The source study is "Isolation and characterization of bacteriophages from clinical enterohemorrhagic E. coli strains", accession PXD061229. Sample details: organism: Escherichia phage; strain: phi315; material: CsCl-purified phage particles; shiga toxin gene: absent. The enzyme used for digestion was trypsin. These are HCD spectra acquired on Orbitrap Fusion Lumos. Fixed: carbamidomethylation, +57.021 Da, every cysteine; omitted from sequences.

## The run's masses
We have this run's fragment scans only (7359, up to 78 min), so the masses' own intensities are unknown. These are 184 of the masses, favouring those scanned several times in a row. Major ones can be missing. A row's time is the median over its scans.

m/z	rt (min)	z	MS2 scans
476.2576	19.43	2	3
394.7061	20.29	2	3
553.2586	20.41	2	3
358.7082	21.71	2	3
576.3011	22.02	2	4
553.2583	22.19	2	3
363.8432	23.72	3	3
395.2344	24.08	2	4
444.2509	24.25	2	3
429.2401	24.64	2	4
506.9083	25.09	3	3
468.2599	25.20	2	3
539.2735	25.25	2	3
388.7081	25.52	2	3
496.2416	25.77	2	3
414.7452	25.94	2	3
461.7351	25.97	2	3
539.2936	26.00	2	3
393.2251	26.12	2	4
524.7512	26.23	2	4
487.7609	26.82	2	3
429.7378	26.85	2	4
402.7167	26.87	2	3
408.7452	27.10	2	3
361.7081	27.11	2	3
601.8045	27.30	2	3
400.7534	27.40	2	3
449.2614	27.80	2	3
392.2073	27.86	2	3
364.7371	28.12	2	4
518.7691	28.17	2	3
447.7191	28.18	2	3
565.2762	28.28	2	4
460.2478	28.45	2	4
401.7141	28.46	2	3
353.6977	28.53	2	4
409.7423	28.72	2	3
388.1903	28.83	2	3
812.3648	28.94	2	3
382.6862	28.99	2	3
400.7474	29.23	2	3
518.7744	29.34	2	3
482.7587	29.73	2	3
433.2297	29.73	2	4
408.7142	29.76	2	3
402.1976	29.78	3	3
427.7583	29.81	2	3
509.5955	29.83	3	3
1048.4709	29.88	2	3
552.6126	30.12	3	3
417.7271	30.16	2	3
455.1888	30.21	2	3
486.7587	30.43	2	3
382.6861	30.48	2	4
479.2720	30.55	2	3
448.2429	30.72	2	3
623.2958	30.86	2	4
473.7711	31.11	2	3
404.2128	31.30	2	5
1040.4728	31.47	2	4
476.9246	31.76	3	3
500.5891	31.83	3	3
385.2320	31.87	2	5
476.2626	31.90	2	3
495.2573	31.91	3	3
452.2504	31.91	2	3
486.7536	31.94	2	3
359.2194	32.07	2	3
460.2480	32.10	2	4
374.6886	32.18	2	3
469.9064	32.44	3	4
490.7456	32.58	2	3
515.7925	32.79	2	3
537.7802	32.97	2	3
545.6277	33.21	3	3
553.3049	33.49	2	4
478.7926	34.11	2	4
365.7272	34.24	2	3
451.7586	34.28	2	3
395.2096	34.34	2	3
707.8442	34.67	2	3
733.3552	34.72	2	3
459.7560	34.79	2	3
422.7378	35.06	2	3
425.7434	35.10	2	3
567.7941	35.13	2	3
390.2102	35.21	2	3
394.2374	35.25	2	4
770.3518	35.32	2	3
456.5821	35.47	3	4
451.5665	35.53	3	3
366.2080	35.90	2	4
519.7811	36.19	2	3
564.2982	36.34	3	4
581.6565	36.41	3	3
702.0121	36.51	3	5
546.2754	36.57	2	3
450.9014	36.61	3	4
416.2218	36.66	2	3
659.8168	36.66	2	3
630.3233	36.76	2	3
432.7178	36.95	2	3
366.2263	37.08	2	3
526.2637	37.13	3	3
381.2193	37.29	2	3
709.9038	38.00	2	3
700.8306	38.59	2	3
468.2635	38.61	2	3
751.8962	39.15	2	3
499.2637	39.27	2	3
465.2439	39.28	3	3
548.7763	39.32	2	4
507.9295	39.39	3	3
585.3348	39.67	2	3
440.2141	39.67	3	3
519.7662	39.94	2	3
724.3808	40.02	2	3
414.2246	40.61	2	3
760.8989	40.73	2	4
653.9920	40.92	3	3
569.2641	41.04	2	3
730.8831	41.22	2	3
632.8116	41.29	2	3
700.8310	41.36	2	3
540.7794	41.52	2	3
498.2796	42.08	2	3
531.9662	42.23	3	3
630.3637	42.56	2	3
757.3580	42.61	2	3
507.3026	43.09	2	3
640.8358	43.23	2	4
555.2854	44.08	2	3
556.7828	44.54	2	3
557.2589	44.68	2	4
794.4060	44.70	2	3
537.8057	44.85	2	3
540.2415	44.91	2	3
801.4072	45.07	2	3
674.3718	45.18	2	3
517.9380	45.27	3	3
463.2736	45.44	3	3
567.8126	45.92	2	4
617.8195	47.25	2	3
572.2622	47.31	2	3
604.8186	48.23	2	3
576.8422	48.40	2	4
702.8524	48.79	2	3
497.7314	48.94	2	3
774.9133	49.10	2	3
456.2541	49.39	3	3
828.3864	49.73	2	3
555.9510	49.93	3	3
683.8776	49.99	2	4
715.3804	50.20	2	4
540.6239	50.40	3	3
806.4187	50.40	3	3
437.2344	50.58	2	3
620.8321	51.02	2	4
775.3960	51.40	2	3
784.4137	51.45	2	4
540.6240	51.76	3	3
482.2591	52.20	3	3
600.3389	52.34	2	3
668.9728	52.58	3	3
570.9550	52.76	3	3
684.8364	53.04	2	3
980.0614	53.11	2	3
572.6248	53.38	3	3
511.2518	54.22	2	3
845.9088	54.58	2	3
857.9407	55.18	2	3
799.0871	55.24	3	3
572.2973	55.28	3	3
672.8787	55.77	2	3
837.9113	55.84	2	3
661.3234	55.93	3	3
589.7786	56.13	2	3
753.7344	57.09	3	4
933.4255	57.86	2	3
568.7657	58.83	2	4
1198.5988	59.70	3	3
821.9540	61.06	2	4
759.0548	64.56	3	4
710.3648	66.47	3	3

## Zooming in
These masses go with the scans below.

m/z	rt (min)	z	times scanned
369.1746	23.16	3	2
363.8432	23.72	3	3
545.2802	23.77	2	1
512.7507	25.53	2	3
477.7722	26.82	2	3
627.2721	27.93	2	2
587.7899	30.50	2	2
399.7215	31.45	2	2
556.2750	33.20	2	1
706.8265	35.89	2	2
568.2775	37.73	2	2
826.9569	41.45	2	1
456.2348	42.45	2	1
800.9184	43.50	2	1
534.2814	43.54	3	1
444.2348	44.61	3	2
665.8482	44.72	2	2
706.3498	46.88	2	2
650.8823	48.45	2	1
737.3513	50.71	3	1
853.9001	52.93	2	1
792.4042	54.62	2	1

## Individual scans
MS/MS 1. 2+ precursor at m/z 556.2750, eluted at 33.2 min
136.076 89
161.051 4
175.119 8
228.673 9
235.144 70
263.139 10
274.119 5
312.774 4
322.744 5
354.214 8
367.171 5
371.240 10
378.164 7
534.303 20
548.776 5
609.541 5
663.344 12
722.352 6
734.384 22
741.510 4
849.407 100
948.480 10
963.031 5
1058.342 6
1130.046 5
Top hit: YVDAEYPVR
How sure: 99%
Interpreted peaks: 136.08 = imm. Y; 175.12 = y1; 235.14 = a2; 263.14 = b2; 354.21 = y3-NH3; 371.24 = y3; 378.16 = b3; 534.30 = y4; 663.34 = y5; 734.38 = y6; 849.41 = y7; 948.48 = y8

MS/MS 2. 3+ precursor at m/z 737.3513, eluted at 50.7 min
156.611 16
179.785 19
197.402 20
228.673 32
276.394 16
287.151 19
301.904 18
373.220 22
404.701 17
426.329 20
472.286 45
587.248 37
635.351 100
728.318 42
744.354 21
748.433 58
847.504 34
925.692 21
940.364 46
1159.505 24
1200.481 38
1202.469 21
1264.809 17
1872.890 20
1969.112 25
Top hit: SGDELHGEDPYYVLYVTPR
How sure: 90%
Interpreted peaks: 373.22 = y3; 472.29 = y4; 635.35 = y5; 748.43 = y6; 847.50 = y7; 940.36 = b9; 1200.48 = b11

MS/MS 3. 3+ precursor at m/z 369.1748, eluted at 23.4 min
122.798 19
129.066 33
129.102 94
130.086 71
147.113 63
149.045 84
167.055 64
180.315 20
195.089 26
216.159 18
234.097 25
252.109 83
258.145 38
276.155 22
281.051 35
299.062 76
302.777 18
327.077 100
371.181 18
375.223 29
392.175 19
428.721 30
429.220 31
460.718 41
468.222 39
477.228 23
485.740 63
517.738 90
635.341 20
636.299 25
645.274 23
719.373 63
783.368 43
Top hit: AGGHFNM[Oxidation]VEK
How sure: 99%
Interpreted peaks: 129.07 = b2; 129.10 = y1-H2O; 130.09 = y1-NH3; 147.11 = y1; 252.11 = internal GGH; 258.15 = y2-H2O; 276.16 = y2; 375.22 = y3; 428.72 = y7-CH4SO²⁺; 429.22 = y7-CH4SO²⁺ isotope; 460.72 = y7²⁺; 485.74 = y9-CH4SO²⁺; 517.74 = y9²⁺; 636.30 = y5; 719.37 = y6-CH4SO; 783.37 = y6

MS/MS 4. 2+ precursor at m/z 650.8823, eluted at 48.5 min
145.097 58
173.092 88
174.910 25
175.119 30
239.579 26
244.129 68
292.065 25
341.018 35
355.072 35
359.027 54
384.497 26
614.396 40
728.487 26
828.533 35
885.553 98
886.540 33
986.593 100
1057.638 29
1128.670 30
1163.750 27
Top hit: TAAATGTLNVLLR
How sure: 99%
Interpreted peaks: 145.10 = a2; 173.09 = b2; 175.12 = y1; 244.13 = b3; 614.40 = y5; 828.53 = y7; 885.55 = y8; 986.59 = y9; 1057.64 = y10; 1128.67 = y11

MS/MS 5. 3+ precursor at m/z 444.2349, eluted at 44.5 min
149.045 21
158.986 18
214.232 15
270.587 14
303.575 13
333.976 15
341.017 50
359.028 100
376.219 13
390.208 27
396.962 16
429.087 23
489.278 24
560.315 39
Top hit: NNLMQAVAVASGR
How sure: 90%
Interpreted peaks: 390.21 = y4; 489.28 = y5; 560.32 = y6

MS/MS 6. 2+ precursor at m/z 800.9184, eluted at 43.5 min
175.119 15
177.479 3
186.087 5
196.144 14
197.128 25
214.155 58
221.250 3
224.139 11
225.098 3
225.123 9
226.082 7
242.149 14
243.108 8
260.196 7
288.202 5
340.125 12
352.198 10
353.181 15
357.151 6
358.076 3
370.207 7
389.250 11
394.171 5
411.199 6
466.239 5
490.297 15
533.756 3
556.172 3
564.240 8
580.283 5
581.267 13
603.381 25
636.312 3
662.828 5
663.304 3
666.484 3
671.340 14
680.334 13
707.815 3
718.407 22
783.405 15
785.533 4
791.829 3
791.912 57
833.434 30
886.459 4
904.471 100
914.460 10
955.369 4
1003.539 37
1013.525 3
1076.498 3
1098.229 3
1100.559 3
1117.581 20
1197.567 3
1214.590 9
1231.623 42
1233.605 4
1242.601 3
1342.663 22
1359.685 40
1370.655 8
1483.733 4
Top hit: QIQNNVADDLTTIR
How sure: 99%
Interpreted peaks: 175.12 = y1; 214.16 = a2; 224.14 = b2-H2O; 225.12 = b2-NH3; 242.15 = b2; 243.11 = internal QN; 288.20 = y2; 352.20 = b3-H2O; 353.18 = b3-NH3; 357.15 = internal QNN; 370.21 = b3; 389.25 = y3; 466.24 = b4-H2O; 490.30 = y4; 580.28 = b5-H2O; 581.27 = b5-NH3; 603.38 = y5; 671.34 = y12-H2O²⁺; 718.41 = y6; 791.91 = precursor-H2O²⁺; 833.43 = y7; 886.46 = y8-H2O; 904.47 = y8; 1003.54 = y9; 1100.56 = y10-NH3; 1117.58 = y10; 1214.59 = y11-NH3; 1231.62 = y11; 1342.66 = y12-NH3; 1359.69 = y12

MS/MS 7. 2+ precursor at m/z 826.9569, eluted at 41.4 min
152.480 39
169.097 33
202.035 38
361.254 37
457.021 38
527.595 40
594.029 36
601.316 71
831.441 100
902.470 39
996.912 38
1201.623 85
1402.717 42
Top hit: LGIPAPTTAPVCTVQK
How sure: 60%
Interpreted peaks: 169.10 = internal PA; 601.32 = y11²⁺; 831.44 = y7; 902.47 = y8; 1201.62 = y11

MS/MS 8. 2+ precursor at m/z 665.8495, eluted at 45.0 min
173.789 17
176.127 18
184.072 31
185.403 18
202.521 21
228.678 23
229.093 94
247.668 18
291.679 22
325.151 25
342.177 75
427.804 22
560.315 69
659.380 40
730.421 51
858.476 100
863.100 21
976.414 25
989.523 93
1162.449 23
Top hit: NNLMQAVAVASGR
How sure: 99%
Interpreted peaks: 229.09 = b2; 325.15 = b3-NH3; 342.18 = b3; 560.32 = y6; 659.38 = y7; 730.42 = y8; 858.48 = y9; 989.52 = y10

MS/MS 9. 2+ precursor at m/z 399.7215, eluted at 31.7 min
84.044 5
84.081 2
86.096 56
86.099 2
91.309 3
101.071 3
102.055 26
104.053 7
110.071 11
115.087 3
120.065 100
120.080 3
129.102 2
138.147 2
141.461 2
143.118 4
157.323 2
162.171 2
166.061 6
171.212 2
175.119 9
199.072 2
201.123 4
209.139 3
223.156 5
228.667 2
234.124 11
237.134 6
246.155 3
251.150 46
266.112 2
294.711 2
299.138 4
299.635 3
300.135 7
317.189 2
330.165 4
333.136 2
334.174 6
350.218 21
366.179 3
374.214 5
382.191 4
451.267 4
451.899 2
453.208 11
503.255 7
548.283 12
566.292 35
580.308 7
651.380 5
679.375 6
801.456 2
Top hit: LHVTDIT
How sure: 95%
Interpreted peaks: 86.10 = imm. L/I; 102.06 = y1-H2O; 110.07 = imm. H; 120.07 = y1; 201.12 = internal VT; 209.14 = internal HV-CO; 223.16 = a2; 237.13 = internal HV; 251.15 = b2; 330.17 = y3-H2O; 334.17 = y6-H2O²⁺; 350.22 = b3; 451.27 = b4; 453.21 = internal HVTD; 566.29 = b5; 651.38 = a6; 679.38 = b6

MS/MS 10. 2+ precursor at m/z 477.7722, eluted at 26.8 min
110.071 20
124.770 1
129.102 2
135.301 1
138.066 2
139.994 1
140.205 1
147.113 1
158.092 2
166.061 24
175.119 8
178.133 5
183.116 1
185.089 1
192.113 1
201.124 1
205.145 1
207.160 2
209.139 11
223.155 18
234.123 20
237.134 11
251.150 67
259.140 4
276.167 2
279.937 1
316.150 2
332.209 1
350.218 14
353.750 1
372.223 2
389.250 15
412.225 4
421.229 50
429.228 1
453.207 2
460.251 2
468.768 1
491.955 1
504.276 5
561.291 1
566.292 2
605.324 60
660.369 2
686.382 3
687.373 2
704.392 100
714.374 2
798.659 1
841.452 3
Against scan 9, this peptide measures about 156.10 Da heavier. Recurring here: that scan's b2, b3 and b5. Shifted by that mass: scan 9's y1 to 276.17 (y2 here).
Top hit: LHVTDITR
How sure: 99%
Interpreted peaks: 110.07 = imm. H; 158.09 = y1-NH3; 175.12 = y1; 201.12 = internal VT; 209.14 = internal HV-CO; 223.16 = a2; 237.13 = internal HV; 251.15 = b2; 259.14 = y2-NH3; 276.17 = y2; 316.15 = internal VTD; 332.21 = b3-H2O; 350.22 = b3; 372.22 = y3-NH3; 389.25 = y3; 412.23 = y7-H2O²⁺; 421.23 = y7²⁺; 453.21 = internal HVTD; 468.77 = precursor-H2O²⁺; 504.28 = y4; 566.29 = b5; 605.32 = y5; 686.38 = y6-H2O; 687.37 = y6-NH3; 704.39 = y6; 841.45 = y7

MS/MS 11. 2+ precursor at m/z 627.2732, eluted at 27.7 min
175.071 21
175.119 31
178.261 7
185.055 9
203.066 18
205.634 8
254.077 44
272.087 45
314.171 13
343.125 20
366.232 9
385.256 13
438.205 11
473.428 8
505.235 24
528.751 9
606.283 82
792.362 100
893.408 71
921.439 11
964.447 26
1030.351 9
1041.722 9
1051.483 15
Top hit: DSSATWTSQDR
How sure: 99%
Interpreted peaks: 175.07 = a2; 175.12 = y1; 185.06 = b2-H2O; 203.07 = b2; 272.09 = b3-H2O; 343.13 = b4-H2O; 438.21 = y7-H2O²⁺; 505.24 = y4; 606.28 = y5; 792.36 = y6; 893.41 = y7; 964.45 = y8; 1051.48 = y9

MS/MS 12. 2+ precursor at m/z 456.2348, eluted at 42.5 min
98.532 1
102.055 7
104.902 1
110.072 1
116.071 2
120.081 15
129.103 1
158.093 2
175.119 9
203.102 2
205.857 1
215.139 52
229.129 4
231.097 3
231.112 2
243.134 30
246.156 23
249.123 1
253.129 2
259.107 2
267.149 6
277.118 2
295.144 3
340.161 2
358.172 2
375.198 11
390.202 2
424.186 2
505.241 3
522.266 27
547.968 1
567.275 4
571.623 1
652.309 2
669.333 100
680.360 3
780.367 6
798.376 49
Top hit: IEFFEAR
How sure: 99%
Interpreted peaks: 102.06 = imm. E; 120.08 = imm. F; 158.09 = y1-NH3; 175.12 = y1; 215.14 = a2; 229.13 = y2-NH3; 243.13 = b2; 246.16 = y2; 249.12 = internal EF-CO; 259.11 = internal EF-H2O; 267.15 = internal FF-CO; 277.12 = internal EF; 295.14 = internal FF; 358.17 = y3-NH3; 375.20 = y3; 390.20 = b3; 424.19 = internal EFF; 505.24 = y4-NH3; 522.27 = y4; 652.31 = y5-NH3; 669.33 = y5; 780.37 = y6-H2O; 798.38 = y6

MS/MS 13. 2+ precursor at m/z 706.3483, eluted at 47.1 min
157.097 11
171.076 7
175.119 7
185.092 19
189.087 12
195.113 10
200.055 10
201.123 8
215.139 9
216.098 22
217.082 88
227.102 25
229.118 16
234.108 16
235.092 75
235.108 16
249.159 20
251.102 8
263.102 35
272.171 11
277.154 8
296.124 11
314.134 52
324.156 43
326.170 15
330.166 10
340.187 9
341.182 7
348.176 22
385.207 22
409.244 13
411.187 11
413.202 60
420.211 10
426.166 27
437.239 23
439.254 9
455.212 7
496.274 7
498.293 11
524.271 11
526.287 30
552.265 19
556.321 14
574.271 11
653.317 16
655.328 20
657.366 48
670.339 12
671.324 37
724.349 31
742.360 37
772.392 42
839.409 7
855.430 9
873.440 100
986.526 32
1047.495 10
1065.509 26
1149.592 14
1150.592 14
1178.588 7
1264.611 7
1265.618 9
Top hit: FDYLTDTGNLPR
How sure: 99%
Interpreted peaks: 175.12 = y1; 235.11 = a2; 263.10 = b2; 272.17 = y2; 330.17 = internal LTD; 426.17 = b3; 556.32 = y5; 657.37 = y6; 772.39 = y7; 855.43 = y8-H2O; 873.44 = y8; 986.53 = y9; 1149.59 = y10; 1150.59 = y10 isotope; 1264.61 = y11; 1265.62 = y11 isotope

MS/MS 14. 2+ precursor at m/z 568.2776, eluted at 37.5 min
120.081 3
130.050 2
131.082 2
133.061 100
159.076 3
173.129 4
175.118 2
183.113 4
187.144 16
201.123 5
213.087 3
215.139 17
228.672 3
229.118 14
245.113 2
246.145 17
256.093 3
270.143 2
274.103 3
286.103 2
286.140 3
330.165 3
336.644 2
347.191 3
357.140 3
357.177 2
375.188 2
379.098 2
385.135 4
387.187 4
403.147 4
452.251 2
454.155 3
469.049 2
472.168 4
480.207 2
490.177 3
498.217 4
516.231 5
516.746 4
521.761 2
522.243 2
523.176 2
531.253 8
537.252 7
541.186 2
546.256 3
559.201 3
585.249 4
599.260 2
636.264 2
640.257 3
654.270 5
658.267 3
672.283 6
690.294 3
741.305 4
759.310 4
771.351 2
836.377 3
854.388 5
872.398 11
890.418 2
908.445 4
Top hit: IDGTESSVTLN
How sure: 99%
Interpreted peaks: 131.08 = internal GT-CO; 133.06 = y1; 159.08 = internal GT; 187.14 = internal TL-CO; 201.12 = a2; 215.14 = internal TL; 229.12 = b2; 246.15 = y2; 256.09 = internal DGT-H2O; 274.10 = internal DGT; 286.14 = b3; 330.17 = y3-NH3; 347.19 = y3; 375.19 = internal SSVT; 387.19 = b4; 403.15 = internal DGTE; 498.22 = b5-H2O; 516.23 = b5; 585.25 = b6-H2O; 672.28 = b7-H2O; 690.29 = b7; 771.35 = b8-H2O; 872.40 = b9-H2O; 890.42 = b9

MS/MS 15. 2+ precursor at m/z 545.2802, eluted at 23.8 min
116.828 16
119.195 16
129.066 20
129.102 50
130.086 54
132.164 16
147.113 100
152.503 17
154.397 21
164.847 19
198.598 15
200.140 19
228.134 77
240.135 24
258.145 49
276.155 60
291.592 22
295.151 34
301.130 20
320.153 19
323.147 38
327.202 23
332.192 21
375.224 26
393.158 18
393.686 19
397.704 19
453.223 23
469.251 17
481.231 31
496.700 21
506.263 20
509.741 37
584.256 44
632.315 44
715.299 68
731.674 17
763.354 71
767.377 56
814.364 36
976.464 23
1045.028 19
Top hit: LNVMYHNAK
How sure: 99%
Interpreted peaks: 129.10 = y1-H2O; 130.09 = y1-NH3; 147.11 = y1; 200.14 = a2; 228.13 = b2; 323.15 = internal HNA; 327.20 = b3; 332.19 = y3; 469.25 = y4; 632.32 = y5; 763.35 = y6; 976.46 = y8

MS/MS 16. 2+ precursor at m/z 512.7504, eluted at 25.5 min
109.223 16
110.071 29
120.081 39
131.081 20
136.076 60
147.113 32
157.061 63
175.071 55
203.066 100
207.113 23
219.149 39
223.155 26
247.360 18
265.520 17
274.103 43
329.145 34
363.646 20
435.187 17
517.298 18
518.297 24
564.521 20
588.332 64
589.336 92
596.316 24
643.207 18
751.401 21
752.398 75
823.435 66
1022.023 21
Top hit: SDAYAEQIK
How sure: 99%
Interpreted peaks: 136.08 = imm. Y; 147.11 = y1; 175.07 = a2; 203.07 = b2; 274.10 = b3; 329.15 = internal AEQ; 435.19 = internal AYAE; 517.30 = y4; 588.33 = y5; 751.40 = y6

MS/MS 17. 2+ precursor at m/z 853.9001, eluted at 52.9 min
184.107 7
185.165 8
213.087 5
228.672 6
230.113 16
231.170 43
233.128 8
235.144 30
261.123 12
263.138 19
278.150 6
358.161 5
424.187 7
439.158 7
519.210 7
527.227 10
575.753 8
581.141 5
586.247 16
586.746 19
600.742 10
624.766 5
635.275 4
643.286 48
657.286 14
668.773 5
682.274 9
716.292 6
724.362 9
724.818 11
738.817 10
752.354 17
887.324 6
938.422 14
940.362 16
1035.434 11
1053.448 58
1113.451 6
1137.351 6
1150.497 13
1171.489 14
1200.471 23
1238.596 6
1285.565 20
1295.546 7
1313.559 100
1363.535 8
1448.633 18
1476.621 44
Top hit: LSGDELHGEDPYYVL
How sure: 85%
Interpreted peaks: 213.09 = internal DP; 231.17 = y2; 233.13 = internal PY-CO; 235.14 = internal YV-CO; 261.12 = internal PY; 263.14 = internal YV; 358.16 = internal DEL; 424.19 = internal PYY; 439.16 = internal HGED; 527.23 = b10²⁺; 575.75 = b11²⁺; 657.29 = b12²⁺; 724.36 = a7; 738.82 = b13²⁺; 752.35 = b7; 938.42 = b9; 1035.43 = b10-H2O; 1053.45 = b10; 1150.50 = b11; 1285.57 = a12; 1295.55 = b12-H2O; 1313.56 = b12; 1448.63 = a13; 1476.62 = b13

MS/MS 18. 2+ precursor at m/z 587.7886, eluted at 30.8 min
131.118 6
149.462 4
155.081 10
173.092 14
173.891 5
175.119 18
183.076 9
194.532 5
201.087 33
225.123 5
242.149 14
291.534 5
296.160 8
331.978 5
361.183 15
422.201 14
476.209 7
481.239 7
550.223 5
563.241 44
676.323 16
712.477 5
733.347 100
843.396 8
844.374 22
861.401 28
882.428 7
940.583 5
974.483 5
Top hit: EALQGISDADR
How sure: 99%
Interpreted peaks: 173.09 = a2; 175.12 = y1; 183.08 = b2-H2O; 201.09 = b2; 242.15 = internal LQ; 296.16 = b3-H2O; 361.18 = y3; 422.20 = y8-H2O²⁺; 476.21 = y4; 481.24 = b5-H2O; 563.24 = y5; 676.32 = y6; 733.35 = y7; 843.40 = y8-H2O; 844.37 = y8-NH3; 861.40 = y8; 974.48 = y9

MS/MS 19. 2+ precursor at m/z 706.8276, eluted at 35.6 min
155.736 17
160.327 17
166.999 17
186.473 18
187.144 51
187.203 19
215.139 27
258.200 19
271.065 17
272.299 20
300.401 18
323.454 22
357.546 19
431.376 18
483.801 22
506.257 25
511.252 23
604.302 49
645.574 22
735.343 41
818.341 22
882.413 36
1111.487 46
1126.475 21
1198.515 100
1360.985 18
Top hit: ITSGGDFMTEAQR
How sure: 90%
Interpreted peaks: 187.14 = a2; 215.14 = b2; 604.30 = y5; 735.34 = y6; 882.41 = y7; 1111.49 = y10; 1198.52 = y11

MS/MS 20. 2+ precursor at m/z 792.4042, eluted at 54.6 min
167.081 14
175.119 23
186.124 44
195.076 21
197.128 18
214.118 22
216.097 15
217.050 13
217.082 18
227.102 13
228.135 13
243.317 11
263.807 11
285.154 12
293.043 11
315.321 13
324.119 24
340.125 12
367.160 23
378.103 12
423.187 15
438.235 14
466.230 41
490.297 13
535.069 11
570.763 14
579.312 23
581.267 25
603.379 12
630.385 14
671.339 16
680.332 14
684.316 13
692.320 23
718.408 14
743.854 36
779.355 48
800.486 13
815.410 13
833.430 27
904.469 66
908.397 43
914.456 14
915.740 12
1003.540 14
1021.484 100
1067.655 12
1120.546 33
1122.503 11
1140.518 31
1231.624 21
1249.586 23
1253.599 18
Compared with scan 6, the neutral mass is about 17.03 Da lighter. Recurring here: scan 6's y1, y4, y5, y6, y7, y8, y9 and y11.
Top hit: [Gln->pyro-Glu]-QIQNNVADDLTTIR
How sure: 99%
Interpreted peaks: 175.12 = y1; 197.13 = a2; 285.15 = internal NVA; 490.30 = y4; 581.27 = b5; 603.38 = y5; 671.34 = y12-H2O²⁺; 680.33 = b6; 718.41 = y6; 833.43 = y7; 904.47 = y8; 1003.54 = y9; 1231.62 = y11

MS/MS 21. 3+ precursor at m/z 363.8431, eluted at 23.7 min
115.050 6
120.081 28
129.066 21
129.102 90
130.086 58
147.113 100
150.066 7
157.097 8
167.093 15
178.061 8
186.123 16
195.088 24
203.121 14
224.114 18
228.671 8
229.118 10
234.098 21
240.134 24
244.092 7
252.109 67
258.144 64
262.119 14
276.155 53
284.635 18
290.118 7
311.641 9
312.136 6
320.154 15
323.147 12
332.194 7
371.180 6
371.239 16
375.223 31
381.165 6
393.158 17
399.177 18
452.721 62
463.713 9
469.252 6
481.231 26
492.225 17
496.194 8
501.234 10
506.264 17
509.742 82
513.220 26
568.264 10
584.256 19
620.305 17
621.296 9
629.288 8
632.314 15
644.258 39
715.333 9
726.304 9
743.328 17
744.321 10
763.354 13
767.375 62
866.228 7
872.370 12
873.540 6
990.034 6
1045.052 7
Relative to scan 3, this peptide measures about 16.00 Da lighter. The peaks in common include scan 3's b2, y1, y2 and y3. Moved by the same mass, divided by the ion's charge: scan 3's y5 to 620.31, y6 to 767.38, y7²⁺ to 452.72, y9²⁺ to 509.74.
Top hit: AGGHFNMVEK
How sure: 99%
Interpreted peaks: 115.05 = internal GG; 120.08 = imm. F; 129.07 = b2; 129.10 = y1-H2O; 130.09 = y1-NH3; 147.11 = y1; 167.09 = internal GH-CO; 195.09 = internal GH; 229.12 = internal VE; 252.11 = internal GGH; 258.14 = y2-H2O; 262.12 = internal FN; 276.16 = y2; 323.15 = b4; 375.22 = y3; 393.16 = internal FNM; 399.18 = b8-NH3²⁺; 452.72 = y7²⁺; 481.23 = y8²⁺; 492.23 = internal FNMV; 501.23 = y9-NH3²⁺; 506.26 = y4; 509.74 = y9²⁺; 584.26 = b6; 620.31 = y5; 767.38 = y6

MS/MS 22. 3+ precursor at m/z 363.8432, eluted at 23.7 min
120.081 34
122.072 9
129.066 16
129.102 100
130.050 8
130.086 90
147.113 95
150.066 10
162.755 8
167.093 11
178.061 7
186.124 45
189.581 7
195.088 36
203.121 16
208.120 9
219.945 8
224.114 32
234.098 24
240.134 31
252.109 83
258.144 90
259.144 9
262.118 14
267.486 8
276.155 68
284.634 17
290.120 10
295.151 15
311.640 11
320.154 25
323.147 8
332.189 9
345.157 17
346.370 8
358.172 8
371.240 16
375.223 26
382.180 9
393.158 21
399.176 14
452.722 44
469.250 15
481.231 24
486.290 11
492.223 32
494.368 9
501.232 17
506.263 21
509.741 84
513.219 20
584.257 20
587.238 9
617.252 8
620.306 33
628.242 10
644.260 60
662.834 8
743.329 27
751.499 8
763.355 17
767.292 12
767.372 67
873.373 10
Same precursor as scan 21 and at about the same time. The peaks in common include that scan's y2, y3, y4, y5, y6, y7²⁺, y8²⁺ and y9²⁺.
Top hit: AGGHFNMVEK
How sure: 99%
Interpreted peaks: 120.08 = imm. F; 129.07 = b2; 129.10 = y1-H2O; 130.09 = y1-NH3; 147.11 = y1; 167.09 = internal GH-CO; 195.09 = internal GH; 252.11 = internal GGH; 258.14 = y2-H2O; 262.12 = internal FN; 276.16 = y2; 295.15 = a4; 323.15 = b4; 345.16 = internal NMV; 375.22 = y3; 393.16 = internal FNM; 399.18 = b8-NH3²⁺; 452.72 = y7²⁺; 481.23 = y8²⁺; 492.22 = internal FNMV; 501.23 = y9-NH3²⁺; 506.26 = y4; 509.74 = y9²⁺; 584.26 = b6; 620.31 = y5; 767.37 = y6

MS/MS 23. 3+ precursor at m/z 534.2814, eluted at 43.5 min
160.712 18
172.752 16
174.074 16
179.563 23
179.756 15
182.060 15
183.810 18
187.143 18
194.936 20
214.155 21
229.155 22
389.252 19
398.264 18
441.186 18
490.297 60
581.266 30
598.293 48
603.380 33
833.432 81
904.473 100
The same neutral mass as scan 6, in a different charge state and at about the same time. The peaks in common include that scan's y3, y4, y5, y7 and y8.
Top hit: QIQNNVADDLTTIR
How sure: 90%
Interpreted peaks: 214.16 = a2; 389.25 = y3; 490.30 = y4; 581.27 = b5-NH3; 598.29 = b5; 603.38 = y5; 833.43 = y7; 904.47 = y8

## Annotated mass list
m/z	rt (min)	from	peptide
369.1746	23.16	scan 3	AGGHFNM[Oxidation]VEK
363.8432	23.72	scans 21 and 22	AGGHFNMVEK
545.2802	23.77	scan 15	LNVMYHNAK
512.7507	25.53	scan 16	SDAYAEQIK
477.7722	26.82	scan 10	LHVTDITR
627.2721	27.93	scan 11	DSSATWTSQDR
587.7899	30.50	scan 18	EALQGISDADR
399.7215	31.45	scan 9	LHVTDIT
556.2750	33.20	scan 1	YVDAEYPVR
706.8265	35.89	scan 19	ITSGGDFMTEAQR
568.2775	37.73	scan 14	IDGTESSVTLN
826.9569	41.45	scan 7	LGIPAPTTAPVCTVQK (uncertain)
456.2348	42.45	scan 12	IEFFEAR
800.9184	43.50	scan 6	QIQNNVADDLTTIR
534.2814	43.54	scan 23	QIQNNVADDLTTIR
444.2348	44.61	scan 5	NNLMQAVAVASGR
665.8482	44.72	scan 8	NNLMQAVAVASGR
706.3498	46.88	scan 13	FDYLTDTGNLPR
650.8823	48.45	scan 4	TAAATGTLNVLLR
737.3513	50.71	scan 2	SGDELHGEDPYYVLYVTPR
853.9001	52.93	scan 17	LSGDELHGEDPYYVL
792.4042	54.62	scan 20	[Gln->pyro-Glu]-QIQNNVADDLTTIR